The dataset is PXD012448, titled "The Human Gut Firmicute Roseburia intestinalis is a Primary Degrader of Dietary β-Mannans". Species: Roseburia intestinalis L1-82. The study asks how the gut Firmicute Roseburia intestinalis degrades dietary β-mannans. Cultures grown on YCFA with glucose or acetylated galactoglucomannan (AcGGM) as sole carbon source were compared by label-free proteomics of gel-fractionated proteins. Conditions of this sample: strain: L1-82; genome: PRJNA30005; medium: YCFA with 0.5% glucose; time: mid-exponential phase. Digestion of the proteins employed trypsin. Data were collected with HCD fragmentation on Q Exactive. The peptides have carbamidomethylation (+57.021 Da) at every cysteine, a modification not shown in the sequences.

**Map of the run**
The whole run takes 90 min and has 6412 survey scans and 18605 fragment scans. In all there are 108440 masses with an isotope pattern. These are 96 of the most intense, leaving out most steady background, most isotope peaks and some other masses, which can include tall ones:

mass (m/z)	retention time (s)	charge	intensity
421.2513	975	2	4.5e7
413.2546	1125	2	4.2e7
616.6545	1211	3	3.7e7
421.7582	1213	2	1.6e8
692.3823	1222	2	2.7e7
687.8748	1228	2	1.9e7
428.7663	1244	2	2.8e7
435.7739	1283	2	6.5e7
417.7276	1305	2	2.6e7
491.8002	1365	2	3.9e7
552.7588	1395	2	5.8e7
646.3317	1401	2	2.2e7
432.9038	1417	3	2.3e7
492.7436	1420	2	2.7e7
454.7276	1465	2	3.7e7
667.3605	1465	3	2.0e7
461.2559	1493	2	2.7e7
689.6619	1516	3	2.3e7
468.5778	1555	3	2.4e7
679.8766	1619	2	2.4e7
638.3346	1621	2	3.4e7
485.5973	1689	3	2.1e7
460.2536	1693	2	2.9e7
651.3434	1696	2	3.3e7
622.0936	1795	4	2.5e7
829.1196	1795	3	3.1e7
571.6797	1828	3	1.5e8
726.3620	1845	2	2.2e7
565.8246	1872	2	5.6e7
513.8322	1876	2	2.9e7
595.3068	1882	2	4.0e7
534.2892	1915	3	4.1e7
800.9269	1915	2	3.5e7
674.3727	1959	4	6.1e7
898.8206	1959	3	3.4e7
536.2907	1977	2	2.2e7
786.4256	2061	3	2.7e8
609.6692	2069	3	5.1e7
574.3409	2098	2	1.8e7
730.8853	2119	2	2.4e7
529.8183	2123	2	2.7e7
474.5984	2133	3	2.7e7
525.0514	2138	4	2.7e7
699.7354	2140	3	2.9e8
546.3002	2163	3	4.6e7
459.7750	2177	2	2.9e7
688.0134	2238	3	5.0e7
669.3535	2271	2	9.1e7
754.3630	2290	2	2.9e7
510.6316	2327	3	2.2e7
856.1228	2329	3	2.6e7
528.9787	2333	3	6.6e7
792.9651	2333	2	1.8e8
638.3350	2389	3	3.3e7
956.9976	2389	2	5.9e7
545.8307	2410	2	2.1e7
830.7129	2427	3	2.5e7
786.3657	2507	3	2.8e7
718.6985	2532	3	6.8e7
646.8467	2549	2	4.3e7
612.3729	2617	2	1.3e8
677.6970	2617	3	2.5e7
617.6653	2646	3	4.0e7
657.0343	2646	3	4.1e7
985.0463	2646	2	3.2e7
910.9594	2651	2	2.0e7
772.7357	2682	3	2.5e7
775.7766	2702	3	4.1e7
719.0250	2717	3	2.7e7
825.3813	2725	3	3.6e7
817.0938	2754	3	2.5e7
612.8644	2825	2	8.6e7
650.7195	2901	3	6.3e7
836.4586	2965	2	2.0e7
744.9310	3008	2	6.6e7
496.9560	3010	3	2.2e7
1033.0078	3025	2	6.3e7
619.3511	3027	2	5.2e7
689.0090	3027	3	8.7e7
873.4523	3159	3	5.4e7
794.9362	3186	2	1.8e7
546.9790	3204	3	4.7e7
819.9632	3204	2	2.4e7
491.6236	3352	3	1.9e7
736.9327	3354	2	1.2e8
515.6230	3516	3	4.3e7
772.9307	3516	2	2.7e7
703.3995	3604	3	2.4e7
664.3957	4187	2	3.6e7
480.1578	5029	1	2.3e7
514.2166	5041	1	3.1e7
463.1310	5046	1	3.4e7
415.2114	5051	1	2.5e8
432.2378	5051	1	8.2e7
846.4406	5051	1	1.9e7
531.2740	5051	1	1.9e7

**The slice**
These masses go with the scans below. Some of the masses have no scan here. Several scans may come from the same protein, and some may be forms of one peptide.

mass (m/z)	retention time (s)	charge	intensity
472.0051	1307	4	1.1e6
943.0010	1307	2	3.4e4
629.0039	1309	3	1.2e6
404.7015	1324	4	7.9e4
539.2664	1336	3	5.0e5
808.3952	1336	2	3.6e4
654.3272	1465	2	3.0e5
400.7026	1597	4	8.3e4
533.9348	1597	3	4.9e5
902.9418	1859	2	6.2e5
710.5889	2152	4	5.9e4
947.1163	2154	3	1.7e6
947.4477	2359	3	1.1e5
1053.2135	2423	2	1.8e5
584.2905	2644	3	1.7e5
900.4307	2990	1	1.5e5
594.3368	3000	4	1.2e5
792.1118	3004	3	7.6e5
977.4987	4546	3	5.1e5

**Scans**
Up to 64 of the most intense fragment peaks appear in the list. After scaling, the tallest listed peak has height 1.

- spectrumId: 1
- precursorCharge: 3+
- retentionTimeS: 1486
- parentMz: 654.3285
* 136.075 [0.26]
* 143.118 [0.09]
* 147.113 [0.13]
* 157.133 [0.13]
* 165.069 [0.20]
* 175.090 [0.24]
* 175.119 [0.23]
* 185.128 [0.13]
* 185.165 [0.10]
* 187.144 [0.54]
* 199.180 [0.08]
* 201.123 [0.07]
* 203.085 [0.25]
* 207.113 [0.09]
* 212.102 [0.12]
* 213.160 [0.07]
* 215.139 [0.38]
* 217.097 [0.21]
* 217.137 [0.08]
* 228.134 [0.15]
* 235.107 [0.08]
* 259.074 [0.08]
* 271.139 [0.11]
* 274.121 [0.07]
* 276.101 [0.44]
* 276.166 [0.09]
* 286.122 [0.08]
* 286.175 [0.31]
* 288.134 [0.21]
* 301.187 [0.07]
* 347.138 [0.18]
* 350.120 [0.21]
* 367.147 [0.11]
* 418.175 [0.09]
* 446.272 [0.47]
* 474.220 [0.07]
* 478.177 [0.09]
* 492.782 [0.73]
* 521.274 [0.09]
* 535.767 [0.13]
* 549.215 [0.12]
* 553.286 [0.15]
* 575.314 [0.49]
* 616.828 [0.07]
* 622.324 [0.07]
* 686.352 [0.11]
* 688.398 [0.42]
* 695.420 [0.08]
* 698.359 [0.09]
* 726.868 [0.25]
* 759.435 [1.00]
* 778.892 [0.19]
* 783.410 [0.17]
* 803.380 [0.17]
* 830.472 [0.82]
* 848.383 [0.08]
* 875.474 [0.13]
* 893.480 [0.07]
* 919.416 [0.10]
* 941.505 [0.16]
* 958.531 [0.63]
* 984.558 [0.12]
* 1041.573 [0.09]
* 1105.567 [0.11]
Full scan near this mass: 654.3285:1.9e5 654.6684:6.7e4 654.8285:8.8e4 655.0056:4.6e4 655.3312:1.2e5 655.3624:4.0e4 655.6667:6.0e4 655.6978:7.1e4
Fragment matches: 492.782 y9 2+, 175.119 y1, 288.134 b3-H2O, 217.097 b2-H2O, 778.892 y15 2+, 228.134 internal AVG, 984.558 y9, 686.352 y13 2+, 207.113 a2, 235.107 b2
Candidate sequences:
* FSAVGQGTNDPGLGELSRR | 85%
Probable second peptide in the scan: AMM(+15.99)QAAIEGLTR, charge 2, m/z 654.33; its peaks: 203.085 b2, 276.166 y2, 350.120 b3, 446.272 y4, 478.177 b4, 549.215 b5, 575.314 y5, 688.398 y6, 759.435 y7, 830.472 y8, 958.531 y9, 1105.567 y10

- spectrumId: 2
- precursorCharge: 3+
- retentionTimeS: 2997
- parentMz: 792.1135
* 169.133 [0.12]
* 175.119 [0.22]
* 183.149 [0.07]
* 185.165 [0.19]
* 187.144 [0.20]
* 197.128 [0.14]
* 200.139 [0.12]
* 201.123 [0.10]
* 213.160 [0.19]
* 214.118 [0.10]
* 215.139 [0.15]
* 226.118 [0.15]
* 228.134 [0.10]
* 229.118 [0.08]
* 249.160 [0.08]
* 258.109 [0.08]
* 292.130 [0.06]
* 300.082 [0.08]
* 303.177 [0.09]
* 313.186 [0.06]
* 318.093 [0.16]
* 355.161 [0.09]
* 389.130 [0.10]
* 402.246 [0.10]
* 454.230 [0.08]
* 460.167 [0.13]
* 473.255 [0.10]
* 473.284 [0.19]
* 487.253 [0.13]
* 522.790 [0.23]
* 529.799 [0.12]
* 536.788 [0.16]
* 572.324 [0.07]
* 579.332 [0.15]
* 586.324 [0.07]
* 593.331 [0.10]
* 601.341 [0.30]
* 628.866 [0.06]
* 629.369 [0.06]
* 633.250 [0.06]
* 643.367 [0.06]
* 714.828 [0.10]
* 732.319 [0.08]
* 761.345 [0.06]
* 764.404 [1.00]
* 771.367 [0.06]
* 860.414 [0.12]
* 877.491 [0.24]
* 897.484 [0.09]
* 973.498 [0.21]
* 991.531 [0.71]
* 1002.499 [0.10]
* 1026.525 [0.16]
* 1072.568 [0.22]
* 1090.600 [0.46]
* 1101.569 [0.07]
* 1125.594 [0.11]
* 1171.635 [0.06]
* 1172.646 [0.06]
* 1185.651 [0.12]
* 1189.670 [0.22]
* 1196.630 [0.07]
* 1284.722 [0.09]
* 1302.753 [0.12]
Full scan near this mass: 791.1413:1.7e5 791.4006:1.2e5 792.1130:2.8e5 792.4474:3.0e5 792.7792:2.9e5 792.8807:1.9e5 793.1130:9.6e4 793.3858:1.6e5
Fragment matches: 764.404 y6, 991.531 y8, 1090.600 y9, 601.341 y5, 877.491 y7, 175.119 y1, 1189.670 y10, 1072.568 b9, 973.498 b8, 185.165 internal IV-CO, 213.160 internal IV, 473.284 y4, 536.788 b9 2+, 226.118 internal PQ, 197.128 b2, 487.253 b8 2+, 860.414 b7, 200.139 internal NI-CO, 1185.651 b10, 169.133 a2, 1302.753 y11, 402.246 y3, 214.118 internal VN, 593.331 b10 2+, 228.134 internal NI, 303.177 y2, 355.161 internal PQE, 1284.722 b11, 454.230 b4, 732.319 b6, 258.109 internal QE, 1172.646 y10-NH3, 313.186 internal VVN, 292.130 internal YQ, 643.367 y11-NH3 2+, 761.345 internal PQEYDK, 633.250 internal PQEYD
Candidate sequences:
* VPQEYDKIVIVVNIYQAVQR | 99%

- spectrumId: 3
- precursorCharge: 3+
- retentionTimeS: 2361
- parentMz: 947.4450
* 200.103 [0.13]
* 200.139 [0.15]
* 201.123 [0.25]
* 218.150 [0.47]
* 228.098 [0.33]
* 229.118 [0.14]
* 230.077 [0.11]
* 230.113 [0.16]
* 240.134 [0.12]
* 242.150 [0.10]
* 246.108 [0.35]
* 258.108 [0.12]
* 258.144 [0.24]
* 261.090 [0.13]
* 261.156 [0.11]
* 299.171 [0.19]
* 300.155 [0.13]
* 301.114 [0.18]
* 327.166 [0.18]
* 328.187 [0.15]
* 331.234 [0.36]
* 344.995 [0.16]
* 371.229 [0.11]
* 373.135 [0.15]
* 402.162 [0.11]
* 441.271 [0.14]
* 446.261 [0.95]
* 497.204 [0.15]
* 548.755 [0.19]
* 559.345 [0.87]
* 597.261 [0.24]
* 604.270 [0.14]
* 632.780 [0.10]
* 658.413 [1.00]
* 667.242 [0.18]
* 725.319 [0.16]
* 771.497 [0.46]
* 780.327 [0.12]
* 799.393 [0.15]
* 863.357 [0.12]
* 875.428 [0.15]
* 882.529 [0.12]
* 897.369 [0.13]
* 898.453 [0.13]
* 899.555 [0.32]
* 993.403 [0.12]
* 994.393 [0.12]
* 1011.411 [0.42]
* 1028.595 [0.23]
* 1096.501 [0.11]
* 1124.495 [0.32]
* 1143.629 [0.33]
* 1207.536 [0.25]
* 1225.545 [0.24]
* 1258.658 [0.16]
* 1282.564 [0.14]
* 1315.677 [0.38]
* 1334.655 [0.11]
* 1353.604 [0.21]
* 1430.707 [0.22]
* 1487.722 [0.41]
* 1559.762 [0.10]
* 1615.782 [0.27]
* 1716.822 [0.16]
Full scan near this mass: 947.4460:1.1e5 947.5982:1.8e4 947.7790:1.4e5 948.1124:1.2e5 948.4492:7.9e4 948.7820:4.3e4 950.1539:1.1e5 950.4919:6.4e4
Fragment matches: 658.413 y6, 446.261 y4, 559.345 y5, 218.150 y2, 771.497 y7, 1011.411 b10, 1487.722 y14, 1315.677 y12, 331.234 y3, 246.108 b3, 228.098 b3-H2O, 1143.629 y10, 1124.495 b11, 899.555 y8, 1615.782 y16, 201.123 y2-NH3, 1207.536 b12-H2O, 1225.545 b12, 597.261 b6, 258.144 internal GTV, 1028.595 y9, 1430.707 y13, 1353.604 b14, 301.114 internal QGD, 327.166 b4-H2O, 725.319 b7, 1258.658 y11, 230.113 internal TGA, 1716.822 y17, 200.139 y2-H2O, 373.135 internal DEQ, 799.393 y16-H2O 2+, 328.187 internal VID, 497.204 b10-H2O 2+, 229.118 internal ID, 1282.564 b13, 441.271 y8-H2O 2+, 604.270 b12-H2O 2+, 897.369 b9, 300.155 internal DLA, 993.403 b10-H2O, 994.393 b10-NH3, 240.134 internal GTV-H2O, 882.529 y8-NH3, 258.108 internal EQ, 1096.501 a11, 230.077 internal DN, 242.150 internal QI, 632.780 b13-H2O 2+
Candidate sequences:
* SGTVN(+0.98)HQGDNLTGAGDGDDEQIVIDLAK | 95%

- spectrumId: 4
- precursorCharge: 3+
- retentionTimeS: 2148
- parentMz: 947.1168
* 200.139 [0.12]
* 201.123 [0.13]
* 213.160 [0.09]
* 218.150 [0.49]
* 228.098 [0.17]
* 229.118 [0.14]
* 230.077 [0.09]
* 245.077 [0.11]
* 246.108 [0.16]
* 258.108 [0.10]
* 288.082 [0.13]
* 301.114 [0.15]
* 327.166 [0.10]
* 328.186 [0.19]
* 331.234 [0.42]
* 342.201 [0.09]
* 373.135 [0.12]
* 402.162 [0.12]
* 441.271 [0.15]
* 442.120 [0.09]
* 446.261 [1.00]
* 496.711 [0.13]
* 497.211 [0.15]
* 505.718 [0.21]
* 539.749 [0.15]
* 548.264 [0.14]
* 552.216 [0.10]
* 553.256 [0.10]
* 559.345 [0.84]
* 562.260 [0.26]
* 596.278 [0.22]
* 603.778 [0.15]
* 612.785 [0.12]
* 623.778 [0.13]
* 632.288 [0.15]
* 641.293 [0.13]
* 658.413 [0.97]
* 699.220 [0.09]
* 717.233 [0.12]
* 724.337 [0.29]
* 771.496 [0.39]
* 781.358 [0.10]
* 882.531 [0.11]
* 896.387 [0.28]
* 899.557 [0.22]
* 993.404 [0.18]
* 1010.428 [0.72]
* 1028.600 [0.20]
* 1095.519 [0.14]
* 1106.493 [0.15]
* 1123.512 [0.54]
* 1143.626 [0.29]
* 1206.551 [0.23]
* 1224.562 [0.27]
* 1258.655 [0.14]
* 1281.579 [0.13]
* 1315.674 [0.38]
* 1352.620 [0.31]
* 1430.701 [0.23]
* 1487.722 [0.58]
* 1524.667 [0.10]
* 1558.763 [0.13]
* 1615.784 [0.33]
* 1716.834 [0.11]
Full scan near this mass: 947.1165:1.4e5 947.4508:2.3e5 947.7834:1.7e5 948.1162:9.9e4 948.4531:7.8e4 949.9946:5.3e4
Relative to scan 3, the neutral mass is about 0.98 Da lighter. Recurring here: that scan's y9, y10, y11, y12, y13, y14, y16 and y17. Shifted by that mass: scan 3's b6 to 596.278, b7 to 724.337, b9 to 896.387, b10 to 1010.428, b11 to 1123.512.
Fragment matches: 446.261 y4, 658.413 y6, 559.345 y5, 1010.428 b10, 1487.722 y14, 1123.512 b11, 218.150 y2, 331.234 y3, 771.496 y7, 1315.674 y12, 1615.784 y16, 1352.620 b14, 724.337 b7, 1143.626 y10, 896.387 b9, 1224.562 b12, 562.260 b11 2+, 1206.551 b12-H2O, 1430.701 y13, 899.557 y8, 596.278 b6, 505.718 b10 2+, 1028.600 y9, 328.186 internal VID, 993.404 b10-NH3, 228.098 b3-H2O, 246.108 b3, 497.211 b10-H2O 2+ isotope, 603.778 b12-H2O 2+, 301.114 internal QGD, 441.271 internal IVID, 1106.493 b11-NH3, 632.288 b13-H2O 2+, 1258.655 y11, 1095.519 a11, 229.118 internal ID, 288.082 internal DGD, 1558.763 y15, 1281.579 b13, 201.123 y2-NH3, 641.293 b13 2+, 496.711 b10-H2O 2+, 373.135 internal DEQ, 612.785 b12 2+, 200.139 y2-H2O, 1716.834 y17, 245.077 internal DE, 882.531 y8-NH3, 327.166 b4-H2O, 1524.667 b16, 258.108 internal EQ, 781.358 b8, 553.256 b11-H2O 2+, 213.160 internal IV, 342.201 internal IDL, 230.077 internal DN
Candidate sequences:
* SGTVNHQGDNLTGAGDGDDEQIVIDLAK | 99%

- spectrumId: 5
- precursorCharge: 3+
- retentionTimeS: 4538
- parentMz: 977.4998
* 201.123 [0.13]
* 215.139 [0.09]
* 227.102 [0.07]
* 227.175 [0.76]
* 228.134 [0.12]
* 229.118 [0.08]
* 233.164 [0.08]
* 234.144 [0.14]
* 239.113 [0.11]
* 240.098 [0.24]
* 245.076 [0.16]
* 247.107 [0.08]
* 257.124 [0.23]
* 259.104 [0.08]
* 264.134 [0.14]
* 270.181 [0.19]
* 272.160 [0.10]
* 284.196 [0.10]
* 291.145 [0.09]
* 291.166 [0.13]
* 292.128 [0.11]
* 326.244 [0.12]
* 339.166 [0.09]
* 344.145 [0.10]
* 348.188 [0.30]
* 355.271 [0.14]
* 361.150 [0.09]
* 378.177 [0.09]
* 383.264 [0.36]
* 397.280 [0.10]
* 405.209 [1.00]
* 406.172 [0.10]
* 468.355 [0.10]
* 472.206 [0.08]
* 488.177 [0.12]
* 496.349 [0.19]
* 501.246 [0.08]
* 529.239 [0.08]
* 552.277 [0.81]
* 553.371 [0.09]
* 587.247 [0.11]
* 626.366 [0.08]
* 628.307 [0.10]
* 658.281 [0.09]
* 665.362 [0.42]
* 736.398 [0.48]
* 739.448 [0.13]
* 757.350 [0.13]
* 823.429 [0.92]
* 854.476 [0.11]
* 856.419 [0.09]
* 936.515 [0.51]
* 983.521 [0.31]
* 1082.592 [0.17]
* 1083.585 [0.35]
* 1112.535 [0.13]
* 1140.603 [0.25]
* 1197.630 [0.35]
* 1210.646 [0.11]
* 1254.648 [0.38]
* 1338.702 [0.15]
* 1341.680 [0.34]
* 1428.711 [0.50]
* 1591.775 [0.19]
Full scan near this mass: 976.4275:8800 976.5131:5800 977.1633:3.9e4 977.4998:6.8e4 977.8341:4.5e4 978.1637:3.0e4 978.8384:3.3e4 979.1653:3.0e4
Fragment matches: 405.209 y5, 823.429 y9, 552.277 y6, 227.175 b2, 936.515 y10, 1428.711 y16, 736.398 y8, 665.362 y7, 1254.648 y14, 383.264 b4, 1083.585 y11, 1197.630 y13, 1341.680 y15, 983.521 b9, 348.188 y4, 1140.603 y12, 257.124 internal QQ, 496.349 b5, 270.181 internal IVG, 1591.775 y17, 1082.592 b10, 245.076 internal DE, 1338.702 b12, 234.144 y2, 355.271 a4, 264.134 internal QY-CO, 739.448 b7, 201.123 internal LS, 291.166 y3, 326.244 b3, 488.177 internal GWDE, 228.134 internal VQ, 854.476 b8, 1210.646 b11, 292.128 internal QY, 344.145 internal DEV, 468.355 a5, 272.160 internal LSA, 553.371 b6, 229.118 internal EV, 472.206 internal DEVQ, 259.104 internal SGGG
Candidate sequences:
* IIVGLGWDEVQQYSSGGGFLSALFGGGSK selected as M+1 | 99%

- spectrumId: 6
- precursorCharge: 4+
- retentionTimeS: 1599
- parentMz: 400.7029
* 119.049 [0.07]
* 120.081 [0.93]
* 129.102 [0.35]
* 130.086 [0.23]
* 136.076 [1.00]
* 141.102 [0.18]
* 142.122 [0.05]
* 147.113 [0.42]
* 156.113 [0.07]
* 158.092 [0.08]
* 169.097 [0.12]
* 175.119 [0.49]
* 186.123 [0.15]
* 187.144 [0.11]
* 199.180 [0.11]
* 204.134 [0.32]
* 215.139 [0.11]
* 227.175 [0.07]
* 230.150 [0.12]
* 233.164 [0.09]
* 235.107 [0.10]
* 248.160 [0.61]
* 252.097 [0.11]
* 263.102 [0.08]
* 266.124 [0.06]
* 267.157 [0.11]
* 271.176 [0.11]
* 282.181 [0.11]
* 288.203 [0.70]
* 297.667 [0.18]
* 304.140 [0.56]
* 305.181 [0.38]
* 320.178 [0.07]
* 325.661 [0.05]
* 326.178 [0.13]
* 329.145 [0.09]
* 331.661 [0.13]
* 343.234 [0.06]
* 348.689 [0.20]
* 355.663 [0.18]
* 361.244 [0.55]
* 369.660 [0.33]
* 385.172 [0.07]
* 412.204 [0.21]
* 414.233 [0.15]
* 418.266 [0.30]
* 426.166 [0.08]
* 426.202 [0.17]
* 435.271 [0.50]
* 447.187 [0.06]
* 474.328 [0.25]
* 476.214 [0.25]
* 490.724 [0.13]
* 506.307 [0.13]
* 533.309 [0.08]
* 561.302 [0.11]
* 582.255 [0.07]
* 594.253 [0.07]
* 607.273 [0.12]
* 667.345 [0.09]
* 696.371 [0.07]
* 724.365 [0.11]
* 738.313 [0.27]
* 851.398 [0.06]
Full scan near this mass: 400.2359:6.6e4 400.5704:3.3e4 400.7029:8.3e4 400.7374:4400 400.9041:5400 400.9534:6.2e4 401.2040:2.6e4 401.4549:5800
Fragment matches: 120.081 imm(F), 288.203 y2, 304.140 b5 2+, 435.271 y3, 175.119 y1, 369.660 b6 2+, 738.313 b6, 426.202 b7 2+, 506.307 y4, 490.724 b8 2+, 607.273 b5, 271.176 y2-NH3, 158.092 y1-NH3, 385.172 b3-H2O, 266.124 b2, 851.398 b7
Candidate sequences:
* HQHFGMIENAFIR | 99%

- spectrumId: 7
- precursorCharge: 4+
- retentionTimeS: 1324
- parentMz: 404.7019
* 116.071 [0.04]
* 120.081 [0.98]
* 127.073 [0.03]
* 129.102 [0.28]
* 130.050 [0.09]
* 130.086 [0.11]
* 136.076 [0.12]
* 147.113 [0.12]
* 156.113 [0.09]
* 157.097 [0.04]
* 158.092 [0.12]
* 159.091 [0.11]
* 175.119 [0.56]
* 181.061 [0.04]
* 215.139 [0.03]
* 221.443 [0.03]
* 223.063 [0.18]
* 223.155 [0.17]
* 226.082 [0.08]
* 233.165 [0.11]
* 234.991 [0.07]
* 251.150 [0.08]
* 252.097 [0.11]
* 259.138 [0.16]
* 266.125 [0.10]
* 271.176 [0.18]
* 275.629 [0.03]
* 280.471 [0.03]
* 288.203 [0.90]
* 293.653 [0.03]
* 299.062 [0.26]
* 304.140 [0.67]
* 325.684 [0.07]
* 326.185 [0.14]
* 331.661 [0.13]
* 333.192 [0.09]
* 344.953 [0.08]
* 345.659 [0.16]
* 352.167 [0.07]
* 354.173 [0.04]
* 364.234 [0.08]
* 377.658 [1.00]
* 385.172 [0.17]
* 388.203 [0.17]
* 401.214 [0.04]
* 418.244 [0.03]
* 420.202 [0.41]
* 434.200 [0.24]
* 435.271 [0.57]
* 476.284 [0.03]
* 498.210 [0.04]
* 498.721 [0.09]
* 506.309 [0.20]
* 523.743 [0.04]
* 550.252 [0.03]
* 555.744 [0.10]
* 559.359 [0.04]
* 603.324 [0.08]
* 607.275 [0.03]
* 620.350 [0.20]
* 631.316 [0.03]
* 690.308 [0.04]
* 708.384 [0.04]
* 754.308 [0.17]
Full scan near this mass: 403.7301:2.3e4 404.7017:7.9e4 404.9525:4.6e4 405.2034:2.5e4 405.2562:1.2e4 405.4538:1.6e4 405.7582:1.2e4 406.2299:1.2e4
Relative to scan 6, the neutral mass is about 16.00 Da heavier. The peaks in common include that scan's b2, b5, b5 2+, y1, y2, y3 and y4. Moved by the same mass, divided by the ion's charge: that scan's b6 to 754.308, b6 2+ to 377.658, b7 2+ to 434.200, b8 2+ to 498.721.
Fragment matches: 377.658 b6 2+, 120.081 imm(F), 288.203 y2, 304.140 b5 2+, 435.271 y3, 175.119 y1, 434.200 b7 2+, 506.309 y4, 620.350 y5, 271.176 y2-NH3, 385.172 b3-H2O, 754.308 b6, 158.092 y1-NH3, 266.125 b2, 555.744 b9 2+, 498.721 b8 2+, 603.324 y5-NH3, 690.308 b6-CH4SO, 550.252 b4, 418.244 y3-NH3, 275.629 b4 2+, 607.275 b5
Candidate sequences:
* HQHFGM(+15.99)IENAFIR | 99%

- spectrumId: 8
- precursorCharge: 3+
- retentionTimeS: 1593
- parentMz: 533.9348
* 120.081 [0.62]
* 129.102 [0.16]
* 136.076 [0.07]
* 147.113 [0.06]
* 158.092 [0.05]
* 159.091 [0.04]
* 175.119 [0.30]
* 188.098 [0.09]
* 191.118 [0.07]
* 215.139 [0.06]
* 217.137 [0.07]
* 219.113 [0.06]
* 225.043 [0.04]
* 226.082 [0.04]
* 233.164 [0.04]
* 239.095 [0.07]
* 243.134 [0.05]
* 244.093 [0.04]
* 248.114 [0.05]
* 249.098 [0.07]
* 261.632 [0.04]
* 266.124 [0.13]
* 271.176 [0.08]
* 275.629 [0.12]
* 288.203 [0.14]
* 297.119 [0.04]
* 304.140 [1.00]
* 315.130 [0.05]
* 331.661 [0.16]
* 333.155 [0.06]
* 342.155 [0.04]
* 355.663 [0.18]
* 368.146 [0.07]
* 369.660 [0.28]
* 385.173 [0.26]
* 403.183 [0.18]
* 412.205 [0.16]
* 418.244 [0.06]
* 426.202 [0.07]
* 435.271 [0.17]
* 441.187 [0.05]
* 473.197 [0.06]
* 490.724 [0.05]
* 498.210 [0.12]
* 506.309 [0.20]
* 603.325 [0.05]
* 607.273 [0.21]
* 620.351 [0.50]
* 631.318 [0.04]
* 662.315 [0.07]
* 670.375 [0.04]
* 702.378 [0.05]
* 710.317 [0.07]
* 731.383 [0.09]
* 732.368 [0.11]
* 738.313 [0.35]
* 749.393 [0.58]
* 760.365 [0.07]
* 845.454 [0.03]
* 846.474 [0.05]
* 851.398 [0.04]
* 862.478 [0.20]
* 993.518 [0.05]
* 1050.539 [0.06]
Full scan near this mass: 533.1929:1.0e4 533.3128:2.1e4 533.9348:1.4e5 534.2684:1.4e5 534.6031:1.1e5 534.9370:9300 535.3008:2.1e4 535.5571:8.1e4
The same neutral mass as scan 6, in a different charge state and at about the same time. Recurring here: scan 6's b6 2+, b7, b7 2+, b8 2+, y1, y2, y3 and y4.
Fragment matches: 304.140 b5 2+, 120.081 imm(F), 749.393 y6, 620.351 y5, 738.313 b6, 175.119 y1, 369.660 b6 2+, 385.173 b3-H2O, 607.273 b5, 506.309 y4, 862.478 y7, 403.183 b3, 435.271 y3, 288.203 y2, 266.124 b2, 275.629 b4 2+, 732.368 y6-NH3, 731.383 y6-H2O, 271.176 y2-NH3, 710.317 a6, 426.202 b7 2+, 191.118 internal AF-CO, 249.098 b2-NH3, 219.113 internal AF, 1050.539 y9, 215.139 internal IE-CO, 418.244 y3-NH3, 473.197 internal HFGM, 333.155 internal NAF, 603.325 y5-NH3, 158.092 y1-NH3, 243.134 internal IE, 315.130 internal ENA, 248.114 b2-H2O, 490.724 b8 2+, 993.518 y8, 297.119 internal ENA-H2O, 851.398 b7, 244.093 internal EN, 226.082 internal EN-H2O, 342.155 internal HFG, 845.454 y7-NH3
Candidate sequences:
* HQHFGMIENAFIR | 99%

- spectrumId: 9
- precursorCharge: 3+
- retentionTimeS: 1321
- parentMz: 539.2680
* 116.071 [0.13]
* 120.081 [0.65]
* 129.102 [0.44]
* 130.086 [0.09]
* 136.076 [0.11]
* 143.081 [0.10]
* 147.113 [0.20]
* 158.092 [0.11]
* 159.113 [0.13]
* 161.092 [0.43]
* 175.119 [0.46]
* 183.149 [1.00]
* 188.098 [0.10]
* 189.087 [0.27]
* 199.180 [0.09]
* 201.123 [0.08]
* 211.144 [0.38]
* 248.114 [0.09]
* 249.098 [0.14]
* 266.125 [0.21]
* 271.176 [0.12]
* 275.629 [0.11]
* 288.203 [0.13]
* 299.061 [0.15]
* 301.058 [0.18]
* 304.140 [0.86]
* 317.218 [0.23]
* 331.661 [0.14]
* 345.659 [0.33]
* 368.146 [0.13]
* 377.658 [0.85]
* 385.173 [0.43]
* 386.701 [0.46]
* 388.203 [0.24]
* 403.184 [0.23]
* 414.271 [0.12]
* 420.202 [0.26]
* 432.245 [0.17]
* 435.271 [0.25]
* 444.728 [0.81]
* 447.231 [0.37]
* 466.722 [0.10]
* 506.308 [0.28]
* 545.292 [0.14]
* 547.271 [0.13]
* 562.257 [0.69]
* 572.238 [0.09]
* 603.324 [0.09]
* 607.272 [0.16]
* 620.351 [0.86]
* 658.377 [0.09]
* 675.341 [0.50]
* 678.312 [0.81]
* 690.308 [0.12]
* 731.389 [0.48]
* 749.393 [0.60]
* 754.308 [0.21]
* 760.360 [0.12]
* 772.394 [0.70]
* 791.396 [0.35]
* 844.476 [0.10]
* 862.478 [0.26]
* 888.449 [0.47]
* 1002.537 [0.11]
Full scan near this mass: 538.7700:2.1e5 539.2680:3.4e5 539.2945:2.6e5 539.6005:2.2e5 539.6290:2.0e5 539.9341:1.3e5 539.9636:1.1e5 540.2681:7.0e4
Same neutral mass as scan 7, in a different charge state and at about the same time. Recurring here: scan 7's b5 2+, b6, b6 2+, y1, y2, y3, y4 and y5.
Fragment matches: 620.351 y5, 304.140 b5 2+, 377.658 b6 2+, 120.081 imm(F), 749.393 y6, 731.389 y6-H2O, 175.119 y1, 385.173 b3-H2O, 506.308 y4, 862.478 y7, 435.271 y3, 403.184 b3, 754.308 b6, 266.125 b2, 607.272 b5, 249.098 b2-NH3, 288.203 y2, 271.176 y2-NH3, 690.308 b6-CH4SO, 1002.537 y9-CH4SO, 275.629 b4 2+, 158.092 y1-NH3, 248.114 b2-H2O, 603.324 y5-NH3
Candidate sequences:
* HQHFGM(+15.99)IENAFIR | 99%
Probable second peptide in the scan: SVKVTTDIPLDSNAR, charge 3, m/z 539.29; its peaks: 414.271 b4, 447.231 y4, 562.257 y5, 675.341 y6, 772.394 y7, 844.476 b8

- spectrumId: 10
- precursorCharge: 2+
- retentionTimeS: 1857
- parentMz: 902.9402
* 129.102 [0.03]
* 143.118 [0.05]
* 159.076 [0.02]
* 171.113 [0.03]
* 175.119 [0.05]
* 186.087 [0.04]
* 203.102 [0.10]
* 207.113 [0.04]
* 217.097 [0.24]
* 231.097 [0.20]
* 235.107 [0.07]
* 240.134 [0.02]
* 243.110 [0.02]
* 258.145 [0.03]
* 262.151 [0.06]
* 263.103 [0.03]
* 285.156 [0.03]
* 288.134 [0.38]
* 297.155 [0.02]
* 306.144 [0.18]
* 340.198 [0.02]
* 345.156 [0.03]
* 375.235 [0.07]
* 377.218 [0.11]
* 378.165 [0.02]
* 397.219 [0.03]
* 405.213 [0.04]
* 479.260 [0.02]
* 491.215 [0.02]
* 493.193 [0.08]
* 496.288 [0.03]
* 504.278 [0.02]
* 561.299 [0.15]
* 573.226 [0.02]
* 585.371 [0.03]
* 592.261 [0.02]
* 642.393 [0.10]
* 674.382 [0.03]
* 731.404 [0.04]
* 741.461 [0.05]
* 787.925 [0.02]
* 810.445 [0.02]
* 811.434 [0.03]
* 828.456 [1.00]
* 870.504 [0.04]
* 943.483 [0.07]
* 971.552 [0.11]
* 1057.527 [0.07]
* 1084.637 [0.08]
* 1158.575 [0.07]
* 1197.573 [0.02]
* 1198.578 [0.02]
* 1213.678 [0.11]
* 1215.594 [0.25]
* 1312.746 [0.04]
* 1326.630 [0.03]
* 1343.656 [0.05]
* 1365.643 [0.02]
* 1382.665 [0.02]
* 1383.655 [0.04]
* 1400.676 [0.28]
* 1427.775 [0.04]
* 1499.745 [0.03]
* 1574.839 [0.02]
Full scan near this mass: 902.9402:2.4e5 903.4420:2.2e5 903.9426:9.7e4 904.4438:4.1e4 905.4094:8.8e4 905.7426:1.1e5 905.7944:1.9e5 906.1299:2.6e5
Compared with scan 1, the neutral mass is about 156.10 Da lighter. Recurring here: scan 1's b2 and y1. Shifted by that mass: scan 1's y9 to 828.456 (y8 here).
Fragment matches: 828.456 y8, 288.134 b3-H2O, 1400.676 y14, 1215.594 y12, 217.097 b2-H2O, 306.144 b3, 561.299 y5, 377.218 a4, 235.107 b2, 375.235 y3, 1057.527 y10, 943.483 y9, 1158.575 y11, 262.151 y2, 143.118 internal AV-CO, 175.119 y1, 1343.656 y13, 186.087 internal GQ, 405.213 b4, 207.113 a2, 1383.655 y14-NH3, 731.404 y7, 1326.630 y13-NH3, 171.113 internal AV, 674.382 y6, 258.145 internal SAV, 285.156 internal VGQ, 1499.745 y15, 811.434 y8-NH3, 504.278 y4, 810.445 y8-H2O, 1198.578 y12-NH3, 240.134 internal SAV-H2O, 159.076 internal SA, 1382.665 y14-H2O, 243.110 internal GQG
Candidate sequences:
* FSAVGQGTNDPGLGELSR | 90%

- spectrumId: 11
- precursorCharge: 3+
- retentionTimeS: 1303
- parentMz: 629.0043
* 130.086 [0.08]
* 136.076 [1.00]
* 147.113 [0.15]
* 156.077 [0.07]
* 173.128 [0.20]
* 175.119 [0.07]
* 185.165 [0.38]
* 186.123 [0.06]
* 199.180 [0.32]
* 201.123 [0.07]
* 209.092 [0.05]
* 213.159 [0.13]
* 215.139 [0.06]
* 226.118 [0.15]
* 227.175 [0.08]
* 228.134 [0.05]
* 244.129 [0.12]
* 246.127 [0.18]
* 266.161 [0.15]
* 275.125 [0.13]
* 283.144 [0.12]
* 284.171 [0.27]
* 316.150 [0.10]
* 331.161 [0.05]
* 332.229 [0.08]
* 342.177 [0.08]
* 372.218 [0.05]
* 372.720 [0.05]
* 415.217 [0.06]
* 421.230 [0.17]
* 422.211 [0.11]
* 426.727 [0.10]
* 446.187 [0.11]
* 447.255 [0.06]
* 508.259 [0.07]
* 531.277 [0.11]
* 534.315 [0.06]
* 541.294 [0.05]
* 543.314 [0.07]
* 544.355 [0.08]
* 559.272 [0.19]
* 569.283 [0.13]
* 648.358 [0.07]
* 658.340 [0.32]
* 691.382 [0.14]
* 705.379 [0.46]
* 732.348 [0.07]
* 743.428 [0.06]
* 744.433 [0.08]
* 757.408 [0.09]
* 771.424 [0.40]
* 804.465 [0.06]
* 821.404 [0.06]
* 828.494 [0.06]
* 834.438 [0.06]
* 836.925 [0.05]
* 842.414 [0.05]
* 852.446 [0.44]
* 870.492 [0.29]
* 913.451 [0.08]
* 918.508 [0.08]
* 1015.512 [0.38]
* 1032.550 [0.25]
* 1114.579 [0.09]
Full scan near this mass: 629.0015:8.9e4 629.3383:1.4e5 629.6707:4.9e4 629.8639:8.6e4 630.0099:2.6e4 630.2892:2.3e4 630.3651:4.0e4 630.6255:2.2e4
Fragment matches: 136.076 imm(Y), 705.379 y6, 852.446 y7, 771.424 b7, 1015.512 y8, 185.165 a2, 658.340 b6, 870.492 b8, 284.171 y2, 421.230 y3, 266.161 y2-H2O, 147.113 y1, 275.125 internal HH, 213.159 b2, 244.129 internal DK, 422.211 internal GNLH, 446.187 internal DKSD, 426.727 y7 2+, 316.150 internal SDI, 1114.579 y9, 130.086 y1-NH3, 648.358 y5, 543.314 b5, 508.259 y8 2+, 534.315 y4, 415.217 internal SDIV, 743.428 a7, 228.134 internal NL, 331.161 internal DKS, 836.925 y14 2+
Candidate sequences:
* LVDKSDIVYFGNLHHK | 99%

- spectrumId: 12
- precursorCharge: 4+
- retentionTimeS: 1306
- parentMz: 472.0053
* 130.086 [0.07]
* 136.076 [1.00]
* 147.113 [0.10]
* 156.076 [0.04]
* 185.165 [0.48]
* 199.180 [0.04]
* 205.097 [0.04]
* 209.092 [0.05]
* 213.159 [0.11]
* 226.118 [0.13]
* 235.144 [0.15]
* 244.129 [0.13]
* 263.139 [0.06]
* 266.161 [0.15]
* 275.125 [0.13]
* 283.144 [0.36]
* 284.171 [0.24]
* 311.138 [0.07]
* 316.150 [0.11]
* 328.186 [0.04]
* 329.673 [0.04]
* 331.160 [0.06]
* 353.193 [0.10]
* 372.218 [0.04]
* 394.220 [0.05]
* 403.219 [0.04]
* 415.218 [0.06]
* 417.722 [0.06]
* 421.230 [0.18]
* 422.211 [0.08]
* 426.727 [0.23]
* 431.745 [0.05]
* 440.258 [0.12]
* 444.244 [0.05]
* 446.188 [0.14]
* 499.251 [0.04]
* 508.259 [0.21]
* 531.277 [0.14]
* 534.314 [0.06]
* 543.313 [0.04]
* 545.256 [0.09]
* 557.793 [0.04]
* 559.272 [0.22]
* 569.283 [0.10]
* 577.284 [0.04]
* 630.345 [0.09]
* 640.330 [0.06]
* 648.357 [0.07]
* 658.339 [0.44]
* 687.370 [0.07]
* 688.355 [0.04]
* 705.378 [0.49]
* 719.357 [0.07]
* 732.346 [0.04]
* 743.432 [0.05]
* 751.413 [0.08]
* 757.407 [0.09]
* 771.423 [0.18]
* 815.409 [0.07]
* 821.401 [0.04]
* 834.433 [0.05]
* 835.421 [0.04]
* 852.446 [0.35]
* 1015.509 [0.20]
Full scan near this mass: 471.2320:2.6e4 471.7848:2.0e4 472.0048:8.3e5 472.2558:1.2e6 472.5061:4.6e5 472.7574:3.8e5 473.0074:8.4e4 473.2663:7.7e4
Same neutral mass as scan 11, in a different charge state and at about the same time. Recurring here: scan 11's y3, y4, y5, y6, y7, y7 2+, y8 and y8 2+.
Fragment matches: 136.076 imm(Y), 705.378 y6, 185.165 a2, 658.339 b6, 283.144 internal YF-CO, 852.446 y7, 284.171 y2, 426.727 y7 2+, 508.259 y8 2+, 1015.509 y8, 771.423 b7, 421.230 y3, 235.144 internal VY-CO, 266.161 y2-H2O, 446.188 internal DKSD, 275.125 internal HH, 244.129 internal DK, 316.150 internal SDI, 213.159 b2, 147.113 y1, 353.193 y6 2+, 630.345 a6, 422.211 internal GNLH, 648.357 y5, 130.086 y1-NH3, 311.138 internal YF, 415.218 internal SDIV, 331.160 internal DKS, 534.314 y4, 640.330 b6-H2O, 263.139 internal VY, 743.432 a7, 444.244 internal KSDI, 543.313 b5, 835.421 y7-NH3, 688.355 y6-NH3, 403.219 y3-H2O, 329.673 b6 2+, 557.793 y9 2+, 328.186 b3, 205.097 internal FG
Candidate sequences:
* LVDKSDIVYFGNLHHK | 99%

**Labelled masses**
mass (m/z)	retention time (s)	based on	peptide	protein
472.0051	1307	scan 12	LVDKSDIVYFGNLHHK	yceC
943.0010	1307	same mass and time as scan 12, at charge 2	LVDKSDIVYFGNLHHK	yceC
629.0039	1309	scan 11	LVDKSDIVYFGNLHHK	yceC
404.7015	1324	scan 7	HQHFGM(+15.99)IENAFIR	yceC
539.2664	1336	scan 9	HQHFGM(+15.99)IENAFIR	yceC
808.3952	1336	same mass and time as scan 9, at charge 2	HQHFGM(+15.99)IENAFIR	yceC
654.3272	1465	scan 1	FSAVGQGTNDPGLGELSRR	yceC
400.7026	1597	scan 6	HQHFGMIENAFIR	yceC
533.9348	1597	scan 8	HQHFGMIENAFIR	yceC
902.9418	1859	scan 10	FSAVGQGTNDPGLGELSR	yceC
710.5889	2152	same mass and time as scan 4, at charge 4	SGTVNHQGDNLTGAGDGDDEQIVIDLAK	yceC
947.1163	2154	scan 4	SGTVNHQGDNLTGAGDGDDEQIVIDLAK	yceC
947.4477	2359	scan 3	SGTVN(+0.98)HQGDNLTGAGDGDDEQIVIDLAK	yceC
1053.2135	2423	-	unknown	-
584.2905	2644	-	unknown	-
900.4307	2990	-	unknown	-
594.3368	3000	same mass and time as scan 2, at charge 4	VPQEYDKIVIVVNIYQAVQR	yceC
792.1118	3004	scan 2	VPQEYDKIVIVVNIYQAVQR	yceC
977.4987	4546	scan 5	IIVGLGWDEVQQYSSGGGFLSALFGGGSK selected as M+1	yceC

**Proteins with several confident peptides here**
- Scans 1, 2, 3, 4, 5, 6, 7, 8, 9, 10, 11 and 12: 7 peptides of Bacterial stress protein (yceC, C7G893). These scans cover residues 23-51, 69-145 and 184-202 of its 204 residues.